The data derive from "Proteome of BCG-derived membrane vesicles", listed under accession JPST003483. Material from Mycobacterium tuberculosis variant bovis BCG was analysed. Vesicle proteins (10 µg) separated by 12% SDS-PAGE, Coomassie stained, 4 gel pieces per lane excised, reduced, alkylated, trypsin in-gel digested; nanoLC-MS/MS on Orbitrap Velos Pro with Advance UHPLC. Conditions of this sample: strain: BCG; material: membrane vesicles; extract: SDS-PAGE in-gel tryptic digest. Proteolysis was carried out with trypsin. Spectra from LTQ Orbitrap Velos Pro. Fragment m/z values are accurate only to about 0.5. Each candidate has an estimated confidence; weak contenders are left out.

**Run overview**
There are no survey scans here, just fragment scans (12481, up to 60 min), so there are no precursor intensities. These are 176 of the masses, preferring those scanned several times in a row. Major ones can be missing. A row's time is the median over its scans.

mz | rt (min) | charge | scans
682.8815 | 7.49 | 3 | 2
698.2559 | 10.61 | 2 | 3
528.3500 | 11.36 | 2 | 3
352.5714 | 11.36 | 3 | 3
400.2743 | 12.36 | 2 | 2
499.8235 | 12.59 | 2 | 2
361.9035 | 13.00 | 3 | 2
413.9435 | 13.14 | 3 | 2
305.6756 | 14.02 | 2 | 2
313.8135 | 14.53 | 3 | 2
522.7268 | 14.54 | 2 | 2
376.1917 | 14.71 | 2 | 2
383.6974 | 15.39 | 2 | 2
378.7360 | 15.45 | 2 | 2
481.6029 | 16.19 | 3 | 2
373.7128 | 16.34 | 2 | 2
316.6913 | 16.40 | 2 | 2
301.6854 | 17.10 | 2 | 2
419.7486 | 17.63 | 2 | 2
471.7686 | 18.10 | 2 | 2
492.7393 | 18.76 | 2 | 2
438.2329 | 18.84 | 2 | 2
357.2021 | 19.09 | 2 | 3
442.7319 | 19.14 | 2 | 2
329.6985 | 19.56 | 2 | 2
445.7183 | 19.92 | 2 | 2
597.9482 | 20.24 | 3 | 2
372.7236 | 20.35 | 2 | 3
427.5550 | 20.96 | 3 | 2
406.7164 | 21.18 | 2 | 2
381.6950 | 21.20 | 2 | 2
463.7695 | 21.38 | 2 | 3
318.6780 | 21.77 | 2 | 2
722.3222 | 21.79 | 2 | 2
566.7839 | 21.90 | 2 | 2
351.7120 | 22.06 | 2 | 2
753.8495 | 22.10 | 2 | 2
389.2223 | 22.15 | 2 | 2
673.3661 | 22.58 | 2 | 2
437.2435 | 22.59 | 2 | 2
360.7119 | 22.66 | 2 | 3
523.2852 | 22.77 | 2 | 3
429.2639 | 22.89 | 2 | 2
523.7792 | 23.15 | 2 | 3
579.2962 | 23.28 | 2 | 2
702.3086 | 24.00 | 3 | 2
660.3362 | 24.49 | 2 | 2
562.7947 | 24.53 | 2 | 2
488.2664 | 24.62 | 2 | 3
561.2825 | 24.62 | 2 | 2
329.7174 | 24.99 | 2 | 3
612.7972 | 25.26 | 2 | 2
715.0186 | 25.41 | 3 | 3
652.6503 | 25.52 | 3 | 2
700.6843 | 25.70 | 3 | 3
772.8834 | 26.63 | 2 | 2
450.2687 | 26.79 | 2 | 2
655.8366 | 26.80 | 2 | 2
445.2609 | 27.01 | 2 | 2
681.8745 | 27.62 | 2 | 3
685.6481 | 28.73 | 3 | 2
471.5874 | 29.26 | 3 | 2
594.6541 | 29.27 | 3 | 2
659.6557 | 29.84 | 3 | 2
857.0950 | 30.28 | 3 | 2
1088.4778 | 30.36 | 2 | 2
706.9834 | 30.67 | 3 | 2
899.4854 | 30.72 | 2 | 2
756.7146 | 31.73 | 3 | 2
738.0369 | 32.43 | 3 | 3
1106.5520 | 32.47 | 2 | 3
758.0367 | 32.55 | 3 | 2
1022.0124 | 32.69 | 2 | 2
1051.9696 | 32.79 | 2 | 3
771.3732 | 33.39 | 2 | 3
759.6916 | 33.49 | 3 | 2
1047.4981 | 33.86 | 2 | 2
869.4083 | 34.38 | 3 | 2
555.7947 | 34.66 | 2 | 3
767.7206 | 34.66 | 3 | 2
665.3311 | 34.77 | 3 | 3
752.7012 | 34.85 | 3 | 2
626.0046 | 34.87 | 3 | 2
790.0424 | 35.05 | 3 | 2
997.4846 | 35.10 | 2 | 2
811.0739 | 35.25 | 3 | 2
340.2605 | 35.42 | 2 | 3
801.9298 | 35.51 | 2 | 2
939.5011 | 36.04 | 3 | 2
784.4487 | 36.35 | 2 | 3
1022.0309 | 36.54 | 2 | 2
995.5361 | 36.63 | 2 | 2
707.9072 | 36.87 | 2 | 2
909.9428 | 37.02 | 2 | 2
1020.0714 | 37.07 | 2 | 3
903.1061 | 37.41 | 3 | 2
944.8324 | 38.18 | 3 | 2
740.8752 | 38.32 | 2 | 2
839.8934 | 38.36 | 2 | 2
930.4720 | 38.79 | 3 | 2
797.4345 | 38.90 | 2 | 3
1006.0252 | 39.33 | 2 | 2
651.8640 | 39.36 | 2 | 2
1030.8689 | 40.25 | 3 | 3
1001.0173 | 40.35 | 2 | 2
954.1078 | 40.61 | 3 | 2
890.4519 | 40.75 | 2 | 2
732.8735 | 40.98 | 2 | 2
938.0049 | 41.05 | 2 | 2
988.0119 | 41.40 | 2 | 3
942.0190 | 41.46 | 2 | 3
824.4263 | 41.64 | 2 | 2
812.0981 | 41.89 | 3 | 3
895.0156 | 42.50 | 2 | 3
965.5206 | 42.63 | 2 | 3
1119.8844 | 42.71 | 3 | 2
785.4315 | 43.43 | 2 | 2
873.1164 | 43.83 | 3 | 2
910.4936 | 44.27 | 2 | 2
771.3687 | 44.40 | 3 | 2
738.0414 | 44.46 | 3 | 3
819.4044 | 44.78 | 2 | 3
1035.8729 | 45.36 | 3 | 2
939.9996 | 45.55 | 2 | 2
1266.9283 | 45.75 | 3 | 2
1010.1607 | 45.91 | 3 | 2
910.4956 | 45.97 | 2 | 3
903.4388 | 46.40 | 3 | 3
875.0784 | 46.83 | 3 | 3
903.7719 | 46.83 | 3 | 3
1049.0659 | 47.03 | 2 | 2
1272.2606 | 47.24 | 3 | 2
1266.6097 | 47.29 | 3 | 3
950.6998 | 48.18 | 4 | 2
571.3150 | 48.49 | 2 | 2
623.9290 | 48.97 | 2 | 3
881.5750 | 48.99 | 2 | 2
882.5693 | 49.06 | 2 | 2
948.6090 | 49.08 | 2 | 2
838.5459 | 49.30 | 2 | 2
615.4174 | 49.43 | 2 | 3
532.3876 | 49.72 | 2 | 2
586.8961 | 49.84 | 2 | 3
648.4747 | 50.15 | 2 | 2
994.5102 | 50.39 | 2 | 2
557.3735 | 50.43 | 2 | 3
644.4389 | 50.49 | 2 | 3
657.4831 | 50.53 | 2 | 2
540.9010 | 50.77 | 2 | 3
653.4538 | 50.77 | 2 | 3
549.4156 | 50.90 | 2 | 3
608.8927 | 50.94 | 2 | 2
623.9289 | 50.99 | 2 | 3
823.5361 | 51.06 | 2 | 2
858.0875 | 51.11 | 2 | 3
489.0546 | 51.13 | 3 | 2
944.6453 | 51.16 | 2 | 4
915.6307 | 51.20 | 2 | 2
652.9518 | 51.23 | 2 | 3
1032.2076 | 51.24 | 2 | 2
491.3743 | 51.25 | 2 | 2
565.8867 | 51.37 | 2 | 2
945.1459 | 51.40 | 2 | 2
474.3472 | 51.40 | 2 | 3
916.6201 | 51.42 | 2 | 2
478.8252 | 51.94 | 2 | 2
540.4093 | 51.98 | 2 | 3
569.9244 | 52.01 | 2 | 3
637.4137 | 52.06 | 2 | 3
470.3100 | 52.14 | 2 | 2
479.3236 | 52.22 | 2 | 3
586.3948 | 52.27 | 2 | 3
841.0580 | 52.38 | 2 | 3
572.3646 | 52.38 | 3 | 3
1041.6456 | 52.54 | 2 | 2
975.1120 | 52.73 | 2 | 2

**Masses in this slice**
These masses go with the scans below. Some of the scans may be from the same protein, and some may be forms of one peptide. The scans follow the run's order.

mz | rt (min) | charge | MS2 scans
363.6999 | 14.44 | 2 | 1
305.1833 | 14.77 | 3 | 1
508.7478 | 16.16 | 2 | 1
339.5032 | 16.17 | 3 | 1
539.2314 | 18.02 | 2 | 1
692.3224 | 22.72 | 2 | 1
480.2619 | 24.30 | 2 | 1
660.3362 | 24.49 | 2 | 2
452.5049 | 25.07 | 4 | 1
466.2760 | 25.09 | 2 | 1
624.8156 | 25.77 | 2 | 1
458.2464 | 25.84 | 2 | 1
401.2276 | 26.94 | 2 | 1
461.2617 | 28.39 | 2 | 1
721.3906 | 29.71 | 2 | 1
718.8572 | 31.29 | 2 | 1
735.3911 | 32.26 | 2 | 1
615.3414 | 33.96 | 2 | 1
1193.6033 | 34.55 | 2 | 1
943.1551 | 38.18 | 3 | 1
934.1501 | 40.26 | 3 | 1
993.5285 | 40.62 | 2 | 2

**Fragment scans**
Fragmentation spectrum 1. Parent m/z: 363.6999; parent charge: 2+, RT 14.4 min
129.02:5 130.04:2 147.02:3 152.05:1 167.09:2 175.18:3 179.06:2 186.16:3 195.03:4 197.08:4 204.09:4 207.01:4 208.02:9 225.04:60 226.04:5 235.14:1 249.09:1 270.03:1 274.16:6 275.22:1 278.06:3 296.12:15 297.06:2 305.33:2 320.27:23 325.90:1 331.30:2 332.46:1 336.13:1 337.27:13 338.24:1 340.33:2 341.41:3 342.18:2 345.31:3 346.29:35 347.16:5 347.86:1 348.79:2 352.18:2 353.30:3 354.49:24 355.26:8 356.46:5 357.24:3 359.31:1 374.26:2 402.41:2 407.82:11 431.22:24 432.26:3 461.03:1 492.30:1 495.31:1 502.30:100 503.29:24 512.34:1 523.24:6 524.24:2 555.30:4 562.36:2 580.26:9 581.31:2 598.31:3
Match: SHAGGLGK
Chance of being right: 99%
Peak identities: 147.02 -> y1; 204.09 -> y2; 431.22 -> y5; 502.30 -> y6; 320.27 -> y7^2; 225.04 -> b2; 296.12 -> b3; 523.24 -> b6; 580.26 -> b7; 129.02 -> y1-H2O; 186.16 -> y2-H2O; 207.01 -> b2-H2O; 208.02 -> b2-NH3; 278.06 -> b3-H2O; 197.08 -> a2; 354.49 -> precursor-H2O^2; 432.26 -> y5 M+1; 503.29 -> y6 M+1; 524.24 -> b6 M+1; 581.31 -> b7 M+1

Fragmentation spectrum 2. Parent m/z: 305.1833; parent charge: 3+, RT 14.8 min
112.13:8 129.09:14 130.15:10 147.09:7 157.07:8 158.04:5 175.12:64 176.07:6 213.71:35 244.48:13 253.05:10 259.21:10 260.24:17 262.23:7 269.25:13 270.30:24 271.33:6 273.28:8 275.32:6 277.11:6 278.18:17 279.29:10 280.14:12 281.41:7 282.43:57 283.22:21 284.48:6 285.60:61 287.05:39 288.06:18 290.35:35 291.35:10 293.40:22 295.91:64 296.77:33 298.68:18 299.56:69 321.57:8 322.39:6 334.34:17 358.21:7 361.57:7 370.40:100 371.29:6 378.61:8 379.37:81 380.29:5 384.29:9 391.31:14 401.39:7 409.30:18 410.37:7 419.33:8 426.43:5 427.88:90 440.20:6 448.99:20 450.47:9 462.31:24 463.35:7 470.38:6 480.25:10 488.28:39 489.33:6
Match: RLRPTDR
Chance of being right: 99%
Peak identities: 175.12 -> y1; 290.35 -> y2; 391.31 -> y3; 488.28 -> y4; 379.37 -> y6^2; 270.30 -> b2; 426.43 -> b3; 213.71 -> b3^2; 370.40 -> b6^2; 299.56 -> precursor-H2O^3; 489.33 -> y4 M+1

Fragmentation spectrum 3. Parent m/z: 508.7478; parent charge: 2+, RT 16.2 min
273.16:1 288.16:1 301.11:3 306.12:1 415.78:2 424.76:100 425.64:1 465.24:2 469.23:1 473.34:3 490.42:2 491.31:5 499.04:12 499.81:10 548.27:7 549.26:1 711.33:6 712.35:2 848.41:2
Match: APHYGGSTAR
Chance of being right: 99%
Peak identities: 491.31 -> y5; 548.27 -> y6; 711.33 -> y7; 848.41 -> y8; 424.76 -> y8^2; 306.12 -> b3; 469.23 -> b4; 288.16 -> b3-H2O; 549.26 -> y6 M+1; 712.35 -> y7 M+1

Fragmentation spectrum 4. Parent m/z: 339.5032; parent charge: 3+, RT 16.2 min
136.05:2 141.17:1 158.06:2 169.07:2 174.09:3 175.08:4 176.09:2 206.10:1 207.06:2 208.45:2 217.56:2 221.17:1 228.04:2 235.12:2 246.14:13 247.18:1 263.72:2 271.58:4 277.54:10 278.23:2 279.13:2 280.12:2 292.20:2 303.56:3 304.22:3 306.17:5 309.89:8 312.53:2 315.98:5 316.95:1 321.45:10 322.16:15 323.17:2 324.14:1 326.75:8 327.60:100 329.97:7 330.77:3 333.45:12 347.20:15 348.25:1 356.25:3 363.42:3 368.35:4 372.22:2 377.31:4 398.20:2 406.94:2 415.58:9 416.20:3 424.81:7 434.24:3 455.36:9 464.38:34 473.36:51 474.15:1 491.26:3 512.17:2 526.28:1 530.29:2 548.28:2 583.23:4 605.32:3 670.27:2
Same neutral mass as scan 3, at another charge and at about the same time. Shared peaks include scan 3's b3, y5 and y8^2.
Match: APHYGGSTAR
Chance of being right: 99%
Peak identities: 175.08 -> y1; 246.14 -> y2; 347.20 -> y3; 434.24 -> y4; 491.26 -> y5; 356.25 -> y7^2; 424.81 -> y8^2; 473.36 -> y9^2; 169.07 -> b2; 306.17 -> b3; 235.12 -> b4^2; 583.23 -> b6; 670.27 -> b7; 464.38 -> y9-H2O^2; 326.75 -> b7-H2O^2; 278.23 -> a3; 333.45 -> precursor-H2O^3

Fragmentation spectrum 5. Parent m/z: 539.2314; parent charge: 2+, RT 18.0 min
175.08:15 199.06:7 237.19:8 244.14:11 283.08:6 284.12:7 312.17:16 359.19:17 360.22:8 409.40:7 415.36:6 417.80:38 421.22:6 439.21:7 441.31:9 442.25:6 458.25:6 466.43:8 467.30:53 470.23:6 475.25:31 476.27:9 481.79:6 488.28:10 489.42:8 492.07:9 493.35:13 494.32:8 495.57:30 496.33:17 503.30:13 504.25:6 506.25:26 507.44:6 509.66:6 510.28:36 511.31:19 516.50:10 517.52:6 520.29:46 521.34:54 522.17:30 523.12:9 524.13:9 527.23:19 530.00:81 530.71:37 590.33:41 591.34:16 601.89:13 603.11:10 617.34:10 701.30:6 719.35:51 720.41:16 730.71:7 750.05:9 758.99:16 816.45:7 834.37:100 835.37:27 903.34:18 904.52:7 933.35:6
Match: SGVDEDYHR
Chance of being right: 99%
Peak identities: 175.08 -> y1; 312.17 -> y2; 475.25 -> y3; 590.33 -> y4; 719.35 -> y5; 834.37 -> y6; 417.80 -> y6^2; 933.35 -> y7; 467.30 -> y7^2; 244.14 -> b3; 359.19 -> b4; 488.28 -> b5; 903.34 -> b8; 701.30 -> y5-H2O; 816.45 -> y6-H2O; 470.23 -> b5-H2O; 530.00 -> precursor-H2O^2; 476.27 -> y3 M+1; 591.34 -> y4 M+1; 720.41 -> y5 M+1; 835.37 -> y6 M+1; 904.52 -> b8 M+1

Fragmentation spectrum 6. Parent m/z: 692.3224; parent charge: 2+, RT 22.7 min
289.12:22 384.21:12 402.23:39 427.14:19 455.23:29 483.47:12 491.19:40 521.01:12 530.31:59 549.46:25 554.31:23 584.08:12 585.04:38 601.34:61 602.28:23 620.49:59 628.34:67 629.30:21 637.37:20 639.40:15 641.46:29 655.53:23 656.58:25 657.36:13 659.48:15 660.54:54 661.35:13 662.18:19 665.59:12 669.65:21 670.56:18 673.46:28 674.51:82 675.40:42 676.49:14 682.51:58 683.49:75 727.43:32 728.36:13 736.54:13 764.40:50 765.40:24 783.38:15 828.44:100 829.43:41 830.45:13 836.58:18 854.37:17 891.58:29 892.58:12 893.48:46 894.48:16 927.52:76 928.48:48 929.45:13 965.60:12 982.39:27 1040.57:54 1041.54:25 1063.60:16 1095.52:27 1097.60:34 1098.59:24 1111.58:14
Match: AGGSAM[+15.9949]EYAQINR
Chance of being right: 99%
Peak identities: 289.12 -> y2; 402.23 -> y3; 530.31 -> y4; 601.34 -> y5; 764.40 -> y6; 893.48 -> y7; 1040.57 -> y8; 521.01 -> y8^2; 1111.58 -> y9; 628.34 -> y11^2; 491.19 -> b6; 783.38 -> b8; 854.37 -> b9; 982.39 -> b10; 1095.52 -> b11; 384.21 -> y3-H2O; 683.49 -> precursor-H2O^2; 602.28 -> y5 M+1; 765.40 -> y6 M+1; 894.48 -> y7 M+1; 1041.54 -> y8 M+1

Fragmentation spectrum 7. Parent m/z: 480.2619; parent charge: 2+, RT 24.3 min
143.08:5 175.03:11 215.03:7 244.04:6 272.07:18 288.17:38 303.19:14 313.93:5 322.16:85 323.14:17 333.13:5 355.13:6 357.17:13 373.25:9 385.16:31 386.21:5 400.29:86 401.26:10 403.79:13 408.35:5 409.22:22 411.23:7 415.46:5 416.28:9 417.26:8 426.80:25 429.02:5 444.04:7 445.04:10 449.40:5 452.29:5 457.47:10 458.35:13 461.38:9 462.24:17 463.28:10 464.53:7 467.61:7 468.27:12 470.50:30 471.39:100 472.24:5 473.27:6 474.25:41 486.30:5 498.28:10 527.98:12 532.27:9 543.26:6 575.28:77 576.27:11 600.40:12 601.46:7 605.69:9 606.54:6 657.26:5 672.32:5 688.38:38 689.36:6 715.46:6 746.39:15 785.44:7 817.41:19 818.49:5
Match: AAEITGEIR
Chance of being right: 99%
Peak identities: 175.03 -> y1; 288.17 -> y2; 417.26 -> y3; 474.25 -> y4; 575.28 -> y5; 688.38 -> y6; 817.41 -> y7; 409.22 -> y7^2; 143.08 -> b2; 272.07 -> b3; 385.16 -> b4; 486.30 -> b5; 543.26 -> b6; 672.32 -> b7; 785.44 -> b8; 468.27 -> b5-H2O; 244.04 -> a3; 357.17 -> a4; 471.39 -> precursor-H2O^2; 386.21 -> b4 M+1; 576.27 -> y5 M+1; 689.36 -> y6 M+1; 818.49 -> y7 M+1

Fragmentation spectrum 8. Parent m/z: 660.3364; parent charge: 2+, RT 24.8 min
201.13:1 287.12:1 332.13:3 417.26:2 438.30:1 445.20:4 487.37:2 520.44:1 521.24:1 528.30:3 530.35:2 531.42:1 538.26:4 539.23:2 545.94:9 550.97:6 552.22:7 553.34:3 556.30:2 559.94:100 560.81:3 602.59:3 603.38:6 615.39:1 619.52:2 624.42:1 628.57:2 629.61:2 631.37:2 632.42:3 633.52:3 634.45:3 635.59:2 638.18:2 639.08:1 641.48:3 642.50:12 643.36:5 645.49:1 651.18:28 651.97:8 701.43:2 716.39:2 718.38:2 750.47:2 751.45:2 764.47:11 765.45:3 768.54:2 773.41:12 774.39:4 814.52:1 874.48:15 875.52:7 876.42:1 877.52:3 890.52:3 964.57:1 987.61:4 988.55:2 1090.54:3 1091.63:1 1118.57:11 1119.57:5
Match: NSPGSIIVNM[+15.9949]SGK
Chance of being right: 99%
Peak identities: 552.22 -> y5; 764.47 -> y7; 877.52 -> y8; 1118.57 -> y11; 559.94 -> y11^2; 603.38 -> y12^2; 556.30 -> b6; 768.54 -> b8; 538.26 -> b6-H2O; 751.45 -> b8-NH3; 528.30 -> a6; 553.34 -> y5 M+1; 765.45 -> y7 M+1; 1119.57 -> y11 M+1

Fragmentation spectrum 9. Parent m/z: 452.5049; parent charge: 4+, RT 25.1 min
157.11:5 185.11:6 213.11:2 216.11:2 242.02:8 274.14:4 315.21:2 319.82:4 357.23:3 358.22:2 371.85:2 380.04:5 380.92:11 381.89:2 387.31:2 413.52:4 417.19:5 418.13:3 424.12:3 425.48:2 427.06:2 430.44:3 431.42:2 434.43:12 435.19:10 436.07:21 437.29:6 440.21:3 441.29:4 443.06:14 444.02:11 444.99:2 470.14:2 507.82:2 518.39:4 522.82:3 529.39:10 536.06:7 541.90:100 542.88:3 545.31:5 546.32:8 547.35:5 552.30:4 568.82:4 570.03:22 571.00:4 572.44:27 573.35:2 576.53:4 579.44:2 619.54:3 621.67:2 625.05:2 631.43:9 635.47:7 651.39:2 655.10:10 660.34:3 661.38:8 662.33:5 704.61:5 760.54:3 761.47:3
Match: AITNVAVPHHEPPGIVR
Chance of being right: 99%
Peak identities: 655.10 -> y12^2; 541.90 -> y15^3; 570.03 -> b6; 443.06 -> b9-H2O^2; 571.00 -> b6 M+1

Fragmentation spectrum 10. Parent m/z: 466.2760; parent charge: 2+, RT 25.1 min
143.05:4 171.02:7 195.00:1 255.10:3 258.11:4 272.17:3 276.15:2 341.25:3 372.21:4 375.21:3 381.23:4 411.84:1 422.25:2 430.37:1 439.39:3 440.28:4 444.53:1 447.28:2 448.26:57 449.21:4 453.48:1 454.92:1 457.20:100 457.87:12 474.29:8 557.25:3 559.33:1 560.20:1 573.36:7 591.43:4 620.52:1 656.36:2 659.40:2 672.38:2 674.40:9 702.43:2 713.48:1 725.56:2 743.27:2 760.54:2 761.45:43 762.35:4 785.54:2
Match: GLSTVVVEK
Chance of being right: 99%
Peak identities: 276.15 -> y2; 375.21 -> y3; 474.29 -> y4; 573.36 -> y5; 674.40 -> y6; 761.45 -> y7; 381.23 -> y7^2; 171.02 -> b2; 557.25 -> b6; 372.21 -> y7-H2O^2; 341.25 -> b4-H2O; 440.28 -> b5-H2O; 143.05 -> a2; 457.20 -> precursor-H2O^2; 762.35 -> y7 M+1

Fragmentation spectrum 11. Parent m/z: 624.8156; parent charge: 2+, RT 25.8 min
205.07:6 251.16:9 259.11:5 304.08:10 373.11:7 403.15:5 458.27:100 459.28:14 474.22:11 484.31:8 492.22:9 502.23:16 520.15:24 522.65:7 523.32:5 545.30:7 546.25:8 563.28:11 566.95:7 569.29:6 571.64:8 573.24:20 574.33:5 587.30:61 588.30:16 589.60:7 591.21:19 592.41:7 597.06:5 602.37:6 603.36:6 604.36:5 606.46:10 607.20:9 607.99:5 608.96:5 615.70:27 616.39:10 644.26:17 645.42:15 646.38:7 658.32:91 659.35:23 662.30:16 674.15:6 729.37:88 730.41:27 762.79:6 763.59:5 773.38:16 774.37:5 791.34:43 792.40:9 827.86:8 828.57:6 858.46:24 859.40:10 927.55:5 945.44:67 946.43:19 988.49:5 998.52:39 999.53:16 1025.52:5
Match: FGVSEAAEPVSR
Chance of being right: 99%
Peak identities: 458.27 -> y4; 587.30 -> y5; 658.32 -> y6; 729.37 -> y7; 858.46 -> y8; 945.44 -> y9; 205.07 -> b2; 304.08 -> b3; 520.15 -> b5; 591.21 -> b6; 662.30 -> b7; 791.34 -> b8; 569.29 -> y5-H2O; 927.55 -> y9-H2O; 373.11 -> b4-H2O; 502.23 -> b5-H2O; 573.24 -> b6-H2O; 644.26 -> b7-H2O; 773.38 -> b8-H2O; 492.22 -> a5; 563.28 -> a6; 615.70 -> precursor-H2O^2; 459.28 -> y4 M+1; 574.33 -> b6-H2O M+1; 588.30 -> y5 M+1; 592.41 -> b6 M+1; 659.35 -> y6 M+1; 730.41 -> y7 M+1; 774.37 -> b8-H2O M+1; 792.40 -> b8 M+1; 859.40 -> y8 M+1; 946.43 -> y9 M+1

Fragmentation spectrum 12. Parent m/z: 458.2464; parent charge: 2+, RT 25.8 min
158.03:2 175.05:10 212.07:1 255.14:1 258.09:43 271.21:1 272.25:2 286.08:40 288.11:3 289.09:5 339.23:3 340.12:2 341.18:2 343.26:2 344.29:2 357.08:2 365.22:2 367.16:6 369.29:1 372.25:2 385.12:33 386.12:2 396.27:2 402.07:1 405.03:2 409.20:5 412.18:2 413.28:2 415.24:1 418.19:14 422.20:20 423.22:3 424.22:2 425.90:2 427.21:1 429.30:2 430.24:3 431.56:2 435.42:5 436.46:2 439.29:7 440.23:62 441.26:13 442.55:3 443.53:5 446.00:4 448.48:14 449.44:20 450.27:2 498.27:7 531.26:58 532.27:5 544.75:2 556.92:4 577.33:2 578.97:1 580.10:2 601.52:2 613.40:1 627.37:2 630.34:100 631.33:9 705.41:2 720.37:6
Match: not identified

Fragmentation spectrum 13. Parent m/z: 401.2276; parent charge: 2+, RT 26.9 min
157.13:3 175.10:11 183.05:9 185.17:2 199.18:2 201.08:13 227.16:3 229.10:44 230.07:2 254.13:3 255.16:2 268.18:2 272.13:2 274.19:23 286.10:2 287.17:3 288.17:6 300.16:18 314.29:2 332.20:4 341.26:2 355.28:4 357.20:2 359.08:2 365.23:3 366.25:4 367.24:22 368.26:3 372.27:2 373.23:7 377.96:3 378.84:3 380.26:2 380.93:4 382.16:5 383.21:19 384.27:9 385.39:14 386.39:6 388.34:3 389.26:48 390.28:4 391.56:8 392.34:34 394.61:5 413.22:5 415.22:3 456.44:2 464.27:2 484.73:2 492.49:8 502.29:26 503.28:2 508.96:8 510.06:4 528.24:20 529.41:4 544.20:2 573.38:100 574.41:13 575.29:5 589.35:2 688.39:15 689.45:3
Match: LDALDVR
Chance of being right: 99%
Peak identities: 175.10 -> y1; 274.19 -> y2; 389.26 -> y3; 502.29 -> y4; 573.38 -> y5; 688.39 -> y6; 229.10 -> b2; 300.16 -> b3; 413.22 -> b4; 528.24 -> b5; 157.13 -> y1-H2O; 201.08 -> a2; 272.13 -> a3; 392.34 -> precursor-H2O^2; 390.28 -> y3 M+1; 503.28 -> y4 M+1; 529.41 -> b5 M+1; 574.41 -> y5 M+1; 689.45 -> y6 M+1

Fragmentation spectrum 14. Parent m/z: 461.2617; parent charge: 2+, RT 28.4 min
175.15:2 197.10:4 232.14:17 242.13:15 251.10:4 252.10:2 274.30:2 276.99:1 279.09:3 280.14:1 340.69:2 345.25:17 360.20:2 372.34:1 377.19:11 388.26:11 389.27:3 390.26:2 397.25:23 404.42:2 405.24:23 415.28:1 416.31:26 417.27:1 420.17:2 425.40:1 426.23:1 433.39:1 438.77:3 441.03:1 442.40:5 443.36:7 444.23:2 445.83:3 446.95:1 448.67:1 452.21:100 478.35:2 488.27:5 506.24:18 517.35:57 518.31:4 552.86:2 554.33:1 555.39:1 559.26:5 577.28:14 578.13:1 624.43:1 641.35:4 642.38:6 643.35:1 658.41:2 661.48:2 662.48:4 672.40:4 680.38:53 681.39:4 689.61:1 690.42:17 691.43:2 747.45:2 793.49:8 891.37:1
Match: GALYTALGR
Chance of being right: 99%
Peak identities: 175.15 -> y1; 232.14 -> y2; 345.25 -> y3; 416.31 -> y4; 517.35 -> y5; 680.38 -> y6; 793.49 -> y7; 397.25 -> y7^2; 242.13 -> b3; 405.24 -> b4; 506.24 -> b5; 577.28 -> b6; 690.42 -> b7; 488.27 -> b5-H2O; 559.26 -> b6-H2O; 672.40 -> b7-H2O; 377.19 -> a4; 452.21 -> precursor-H2O^2; 417.27 -> y4 M+1; 518.31 -> y5 M+1; 578.13 -> b6 M+1; 681.39 -> y6 M+1; 691.43 -> b7 M+1

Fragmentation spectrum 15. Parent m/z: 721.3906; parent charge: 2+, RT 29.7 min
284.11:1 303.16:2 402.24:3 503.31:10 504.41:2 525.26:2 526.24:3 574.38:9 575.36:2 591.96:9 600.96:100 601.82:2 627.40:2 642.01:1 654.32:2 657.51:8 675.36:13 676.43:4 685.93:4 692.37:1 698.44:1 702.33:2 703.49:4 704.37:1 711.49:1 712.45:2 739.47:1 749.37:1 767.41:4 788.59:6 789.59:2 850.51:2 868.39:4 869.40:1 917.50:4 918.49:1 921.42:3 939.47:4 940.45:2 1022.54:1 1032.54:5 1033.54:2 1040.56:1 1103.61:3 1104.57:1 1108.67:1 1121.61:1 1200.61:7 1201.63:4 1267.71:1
Match: AGLPADELTATVQR
Chance of being right: 99%
Peak identities: 303.16 -> y2; 402.24 -> y3; 503.31 -> y4; 574.38 -> y5; 675.36 -> y6; 788.59 -> y7; 917.50 -> y8; 1032.54 -> y9; 1103.61 -> y10; 1200.61 -> y11; 600.96 -> y11^2; 685.93 -> y13^2; 654.32 -> b7; 767.41 -> b8; 868.39 -> b9; 939.47 -> b10; 1040.56 -> b11; 591.96 -> y11-H2O^2; 850.51 -> b9-H2O; 921.42 -> b10-H2O; 504.41 -> y4 M+1; 575.36 -> y5 M+1; 676.43 -> y6 M+1; 789.59 -> y7 M+1; 869.40 -> b9 M+1; 918.49 -> y8 M+1; 940.45 -> b10 M+1; 1033.54 -> y9 M+1; 1104.57 -> y10 M+1; 1201.63 -> y11 M+1

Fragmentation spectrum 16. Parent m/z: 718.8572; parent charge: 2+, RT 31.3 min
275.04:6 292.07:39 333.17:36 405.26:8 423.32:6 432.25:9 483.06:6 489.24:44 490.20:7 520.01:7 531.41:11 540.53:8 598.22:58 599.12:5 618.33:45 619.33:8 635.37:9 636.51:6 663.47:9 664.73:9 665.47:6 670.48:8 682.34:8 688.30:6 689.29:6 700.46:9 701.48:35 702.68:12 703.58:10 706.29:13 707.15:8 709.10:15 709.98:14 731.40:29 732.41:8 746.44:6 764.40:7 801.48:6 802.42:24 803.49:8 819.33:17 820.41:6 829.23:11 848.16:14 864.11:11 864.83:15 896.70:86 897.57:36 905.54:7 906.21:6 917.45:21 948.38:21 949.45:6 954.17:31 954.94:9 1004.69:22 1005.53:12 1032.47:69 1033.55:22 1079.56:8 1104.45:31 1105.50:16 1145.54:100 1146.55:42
Match: YQIDDALEGVSAR
Chance of being right: 99%
Peak identities: 333.17 -> y3; 432.25 -> y4; 489.24 -> y5; 618.33 -> y6; 731.40 -> y7; 802.42 -> y8; 917.45 -> y9; 1032.47 -> y10; 1145.54 -> y11; 292.07 -> b2; 405.26 -> b3; 635.37 -> b5; 706.29 -> b6; 819.33 -> b7; 948.38 -> b8; 1104.45 -> b10; 275.04 -> b2-NH3; 688.30 -> b6-H2O; 689.29 -> b6-NH3; 801.48 -> b7-H2O; 490.20 -> y5 M+1; 619.33 -> y6 M+1; 707.15 -> b6 M+1; 732.41 -> y7 M+1; 803.49 -> y8 M+1; 820.41 -> b7 M+1; 949.45 -> b8 M+1; 1033.55 -> y10 M+1; 1105.50 -> b10 M+1; 1146.55 -> y11 M+1

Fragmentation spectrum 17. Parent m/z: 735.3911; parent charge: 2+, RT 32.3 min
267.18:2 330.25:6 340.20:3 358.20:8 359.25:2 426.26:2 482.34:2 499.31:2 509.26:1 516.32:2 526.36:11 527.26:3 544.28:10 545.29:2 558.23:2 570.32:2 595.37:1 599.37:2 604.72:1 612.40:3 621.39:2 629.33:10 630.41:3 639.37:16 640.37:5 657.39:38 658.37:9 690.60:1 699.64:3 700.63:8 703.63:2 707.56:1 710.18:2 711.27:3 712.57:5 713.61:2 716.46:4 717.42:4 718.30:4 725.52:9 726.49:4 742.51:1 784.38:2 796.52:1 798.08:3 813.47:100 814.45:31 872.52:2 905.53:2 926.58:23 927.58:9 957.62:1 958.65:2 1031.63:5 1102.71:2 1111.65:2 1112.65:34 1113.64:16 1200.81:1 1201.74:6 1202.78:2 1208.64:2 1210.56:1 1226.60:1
Match: SGGGVWIPNNEVLK
Chance of being right: 90%
Peak identities: 716.46 -> y6; 813.47 -> y7; 926.58 -> y8; 1112.65 -> y9; 358.20 -> b5; 544.28 -> b6; 657.39 -> b7; 340.20 -> b5-H2O; 526.36 -> b6-H2O; 639.37 -> b7-H2O; 330.25 -> a5; 629.33 -> a7; 545.29 -> b6 M+1; 658.37 -> b7 M+1; 814.45 -> y7 M+1; 927.58 -> y8 M+1; 1113.64 -> y9 M+1

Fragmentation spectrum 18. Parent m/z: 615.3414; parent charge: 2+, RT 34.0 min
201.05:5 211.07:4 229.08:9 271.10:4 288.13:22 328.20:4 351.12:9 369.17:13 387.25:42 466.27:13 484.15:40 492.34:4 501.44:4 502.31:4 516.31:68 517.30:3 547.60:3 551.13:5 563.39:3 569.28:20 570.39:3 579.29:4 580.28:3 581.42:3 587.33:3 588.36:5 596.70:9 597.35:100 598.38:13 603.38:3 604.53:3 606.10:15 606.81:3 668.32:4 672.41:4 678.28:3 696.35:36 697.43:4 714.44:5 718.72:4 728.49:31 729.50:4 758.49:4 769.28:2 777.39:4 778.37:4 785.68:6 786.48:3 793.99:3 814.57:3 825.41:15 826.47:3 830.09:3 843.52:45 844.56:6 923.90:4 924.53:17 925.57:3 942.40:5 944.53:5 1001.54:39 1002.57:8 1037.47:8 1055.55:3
Match: EVGTDIVEVLR
Chance of being right: 99%
Peak identities: 288.13 -> y2; 387.25 -> y3; 516.31 -> y4; 728.49 -> y6; 843.52 -> y7; 944.53 -> y8; 1001.54 -> y9; 229.08 -> b2; 502.31 -> b5; 714.44 -> b7; 942.40 -> b9; 1055.55 -> b10; 271.10 -> y2-NH3; 211.07 -> b2-H2O; 369.17 -> b4-H2O; 484.15 -> b5-H2O; 696.35 -> b7-H2O; 825.41 -> b8-H2O; 924.53 -> b9-H2O; 1037.47 -> b10-H2O; 201.05 -> a2; 587.33 -> a6; 597.35 -> b6-H2O or y5-H2O; 606.10 -> precursor-H2O^2; 517.30 -> y4 M+1; 697.43 -> b7-H2O M+1; 729.50 -> y6 M+1; 844.56 -> y7 M+1; 925.57 -> b9-H2O M+1; 1002.57 -> y9 M+1

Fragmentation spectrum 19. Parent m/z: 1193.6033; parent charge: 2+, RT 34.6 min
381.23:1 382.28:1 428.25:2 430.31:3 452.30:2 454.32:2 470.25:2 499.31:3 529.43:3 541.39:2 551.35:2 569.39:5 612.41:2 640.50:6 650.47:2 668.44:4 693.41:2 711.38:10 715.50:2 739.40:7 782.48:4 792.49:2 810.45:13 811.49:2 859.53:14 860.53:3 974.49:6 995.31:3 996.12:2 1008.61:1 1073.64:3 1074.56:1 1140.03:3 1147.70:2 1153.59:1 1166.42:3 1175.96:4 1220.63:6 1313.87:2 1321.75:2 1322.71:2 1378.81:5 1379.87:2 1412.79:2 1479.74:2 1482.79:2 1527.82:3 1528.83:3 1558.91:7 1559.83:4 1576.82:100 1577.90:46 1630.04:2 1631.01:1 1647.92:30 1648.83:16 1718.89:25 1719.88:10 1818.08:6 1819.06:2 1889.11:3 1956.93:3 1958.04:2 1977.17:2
Match: VPDVSAVAAPTGTFVDGSWVGTPR
Chance of being right: 99%
Peak identities: 430.31 -> y4; 529.43 -> y5; 715.50 -> y6; 859.53 -> y8; 974.49 -> y9; 1073.64 -> y10; 1220.63 -> y11; 1321.75 -> y12; 1378.81 -> y13; 1576.82 -> y15; 1647.92 -> y16; 1718.89 -> y17; 1818.08 -> y18; 1889.11 -> y19; 569.39 -> b6; 668.44 -> b7; 739.40 -> b8; 810.45 -> b9; 1008.61 -> b11; 1412.79 -> b15; 1527.82 -> b16; 1956.93 -> b20; 1558.91 -> y15-H2O; 551.35 -> b6-H2O; 792.49 -> b9-H2O; 470.25 -> a5; 640.50 -> a7; 711.38 -> a8; 782.48 -> a9; 811.49 -> b9 M+1; 860.53 -> y8 M+1; 1074.56 -> y10 M+1; 1322.71 -> y12 M+1; 1379.87 -> y13 M+1; 1528.83 -> b16 M+1; 1577.90 -> y15 M+1; 1648.83 -> y16 M+1; 1719.88 -> y17 M+1; 1819.06 -> y18 M+1

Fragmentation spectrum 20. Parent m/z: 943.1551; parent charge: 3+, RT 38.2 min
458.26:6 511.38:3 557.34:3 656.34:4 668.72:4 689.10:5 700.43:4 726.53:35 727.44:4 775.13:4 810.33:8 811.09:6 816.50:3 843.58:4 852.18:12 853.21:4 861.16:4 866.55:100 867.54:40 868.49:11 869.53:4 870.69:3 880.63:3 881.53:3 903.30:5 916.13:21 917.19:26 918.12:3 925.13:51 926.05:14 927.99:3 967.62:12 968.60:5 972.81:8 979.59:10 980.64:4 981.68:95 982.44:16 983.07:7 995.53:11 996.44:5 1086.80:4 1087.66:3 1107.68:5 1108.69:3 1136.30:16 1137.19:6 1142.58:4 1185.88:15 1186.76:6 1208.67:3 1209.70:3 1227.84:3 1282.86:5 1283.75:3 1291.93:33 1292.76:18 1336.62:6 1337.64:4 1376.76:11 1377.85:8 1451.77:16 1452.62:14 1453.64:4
Match: [-17.0265]-QVGDILRDDFGHDPATQIPIVVPDAR
Chance of being right: 99%
Peak identities: 458.26 -> y4; 557.34 -> y5; 656.34 -> y6; 866.55 -> y8; 979.59 -> y9; 1107.68 -> y10; 1208.67 -> y11; 1376.76 -> y13; 689.10 -> y13^2; 843.58 -> y16^2; 917.19 -> y17^2; 880.63 -> b8; 995.53 -> b9; 1142.58 -> b10; 1336.62 -> b12; 1451.77 -> b13; 726.53 -> b13^2; 775.13 -> b14^2; 925.13 -> b17^2; 981.68 -> b18^2; 1086.80 -> b20^2; 1136.30 -> b21^2; 1185.88 -> b22^2; 1291.93 -> b24^2; 852.18 -> b16-H2O^2; 916.13 -> b17-H2O^2; 972.81 -> b18-H2O^2 or b18-NH3^2; 867.54 -> y8 M+1; 980.64 -> y9 M+1; 996.44 -> b9 M+1; 1108.69 -> y10 M+1; 1209.70 -> y11 M+1; 1337.64 -> b12 M+1; 1377.85 -> y13 M+1; 1452.62 -> b13 M+1

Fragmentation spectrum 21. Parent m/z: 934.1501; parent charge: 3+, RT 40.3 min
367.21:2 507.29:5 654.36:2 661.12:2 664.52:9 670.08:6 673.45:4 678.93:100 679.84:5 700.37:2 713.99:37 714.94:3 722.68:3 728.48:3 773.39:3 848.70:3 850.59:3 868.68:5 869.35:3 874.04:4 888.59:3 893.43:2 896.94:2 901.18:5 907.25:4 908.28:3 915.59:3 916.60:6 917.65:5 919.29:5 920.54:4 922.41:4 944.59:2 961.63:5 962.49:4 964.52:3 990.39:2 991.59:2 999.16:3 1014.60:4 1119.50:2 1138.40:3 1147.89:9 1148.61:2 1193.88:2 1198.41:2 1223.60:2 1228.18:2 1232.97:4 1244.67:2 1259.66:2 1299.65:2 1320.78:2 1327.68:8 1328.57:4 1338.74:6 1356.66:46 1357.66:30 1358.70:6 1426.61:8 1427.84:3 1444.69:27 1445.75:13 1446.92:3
Match: SPLVYNVTSPWTVPPTAAADLLSTDGK
Chance of being right: 99%
Peak identities: 507.29 -> y5; 990.39 -> y10; 1259.66 -> y13; 1356.66 -> y14; 678.93 -> y14^2; 728.48 -> y15^2; 920.54 -> y18^2; 1014.60 -> y20^2; 773.39 -> b7; 961.63 -> b9; 1244.67 -> b11; 1444.69 -> b13; 1147.89 -> b22^2; 664.52 -> b12-H2O^2; 1426.61 -> b13-H2O; 713.99 -> b13-H2O^2; 1357.66 -> y14 M+1; 1445.75 -> b13 M+1

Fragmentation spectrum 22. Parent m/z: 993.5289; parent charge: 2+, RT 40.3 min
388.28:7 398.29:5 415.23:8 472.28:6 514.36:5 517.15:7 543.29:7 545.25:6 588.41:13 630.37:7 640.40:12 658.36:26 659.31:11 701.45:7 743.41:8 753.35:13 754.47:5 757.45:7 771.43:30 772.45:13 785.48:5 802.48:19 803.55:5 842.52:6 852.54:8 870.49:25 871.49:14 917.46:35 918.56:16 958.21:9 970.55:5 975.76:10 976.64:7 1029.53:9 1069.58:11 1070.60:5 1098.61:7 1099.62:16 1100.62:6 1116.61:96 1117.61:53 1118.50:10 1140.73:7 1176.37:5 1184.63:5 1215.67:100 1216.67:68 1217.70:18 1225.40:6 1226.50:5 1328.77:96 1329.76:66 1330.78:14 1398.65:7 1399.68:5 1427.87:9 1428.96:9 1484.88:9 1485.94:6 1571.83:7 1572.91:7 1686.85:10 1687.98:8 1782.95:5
Match: WLDSGVIVQADTLAELAGK
Chance of being right: 99%
Peak identities: 388.28 -> y4; 588.41 -> y6; 701.45 -> y7; 802.48 -> y8; 917.46 -> y9; 1116.61 -> y11; 1215.67 -> y12; 1328.77 -> y13; 1427.87 -> y14; 1484.88 -> y15; 1571.83 -> y16; 1686.85 -> y17; 415.23 -> b3; 658.36 -> b6; 771.43 -> b7; 870.49 -> b8; 1069.58 -> b10; 1184.63 -> b11; 1398.65 -> b13; 785.48 -> y8-NH3; 1098.61 -> y11-H2O; 1099.62 -> y11-NH3; 640.40 -> b6-H2O; 753.35 -> b7-H2O; 852.54 -> b8-H2O; 630.37 -> a6; 743.41 -> a7; 842.52 -> a8; 659.31 -> b6 M+1; 754.47 -> b7-H2O M+1; 772.45 -> b7 M+1; 803.55 -> y8 M+1; 871.49 -> b8 M+1; 918.56 -> y9 M+1; 1070.60 -> b10 M+1; 1100.62 -> y11-NH3 M+1; 1117.61 -> y11 M+1; 1216.67 -> y12 M+1; 1329.76 -> y13 M+1; 1399.68 -> b13 M+1; 1428.96 -> y14 M+1; 1485.94 -> y15 M+1; 1572.91 -> y16 M+1; 1687.98 -> y17 M+1

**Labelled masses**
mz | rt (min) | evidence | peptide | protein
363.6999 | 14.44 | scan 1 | SHAGGLGK | ydgH
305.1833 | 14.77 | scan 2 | RLRPTDR | Acyltransferase (A0A045HT68)
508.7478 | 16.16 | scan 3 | APHYGGSTAR | kstD
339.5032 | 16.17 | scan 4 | APHYGGSTAR | kstD
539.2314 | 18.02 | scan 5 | SGVDEDYHR | kstD
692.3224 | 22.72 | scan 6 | AGGSAM[+15.9949]EYAQINR | ydgH
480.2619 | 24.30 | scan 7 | AAEITGEIR | Acyltransferase (A0A045HT68)
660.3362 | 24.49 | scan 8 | NSPGSIIVNM[+15.9949]SGK | kstD
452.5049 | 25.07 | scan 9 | AITNVAVPHHEPPGIVR | CPBP family intramembrane metalloprotease (A0AB73YKA3)
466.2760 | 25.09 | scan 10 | GLSTVVVEK | kstD
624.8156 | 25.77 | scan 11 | FGVSEAAEPVSR | ydgH
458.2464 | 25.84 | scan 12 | not assigned | -
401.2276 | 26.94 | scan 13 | LDALDVR | ydgH
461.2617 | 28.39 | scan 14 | GALYTALGR | CPBP family intramembrane metalloprotease (A0AB73YKA3)
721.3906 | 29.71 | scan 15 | AGLPADELTATVQR | kstD
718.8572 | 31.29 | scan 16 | YQIDDALEGVSAR | Acyltransferase (A0A045HT68)
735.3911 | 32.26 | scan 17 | SGGGVWIPNNEVLK | kstD
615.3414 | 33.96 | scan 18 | EVGTDIVEVLR | ydgH
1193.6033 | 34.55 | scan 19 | VPDVSAVAAPTGTFVDGSWVGTPR | ydgH
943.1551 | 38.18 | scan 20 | [-17.0265]-QVGDILRDDFGHDPATQIPIVVPDAR | ydgH
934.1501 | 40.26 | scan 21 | SPLVYNVTSPWTVPPTAAADLLSTDGK | ydgH
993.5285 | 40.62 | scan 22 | WLDSGVIVQADTLAELAGK | kstD

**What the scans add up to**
- Scans 1, 6, 11, 13, 18, 19, 20 and 21: 8 peptides of Transmembrane transporter mmpL13b (ydgH, A0A655HNE1). These scans cover residues 91-101, 103-129, 166-178, 343-349, 421-446, 463-486, 748-759 and 762-769 of its 787 residues.
- Scans 2, 7 and 16: 3 peptides of Acyltransferase (DSJ38_13710, A0A045HT68). These scans cover residues 29-37, 260-266 and 422-434 of its 436 residues.
- Scans 3, 4, 5, 8, 10, 15, 17 and 22: 7 peptides of 3-oxosteroid 1-dehydrogenase (kstD, P71864). These scans cover residues 28-60, 338-350, 410-442 and 449-457 of its 563 residues.
- Scans 9 and 14: 2 peptides of CPBP family intramembrane metalloprotease (DSJ38_15205, A0AB73YKA3). These scans cover residues 61-77 and 206-214 of its 282 residues.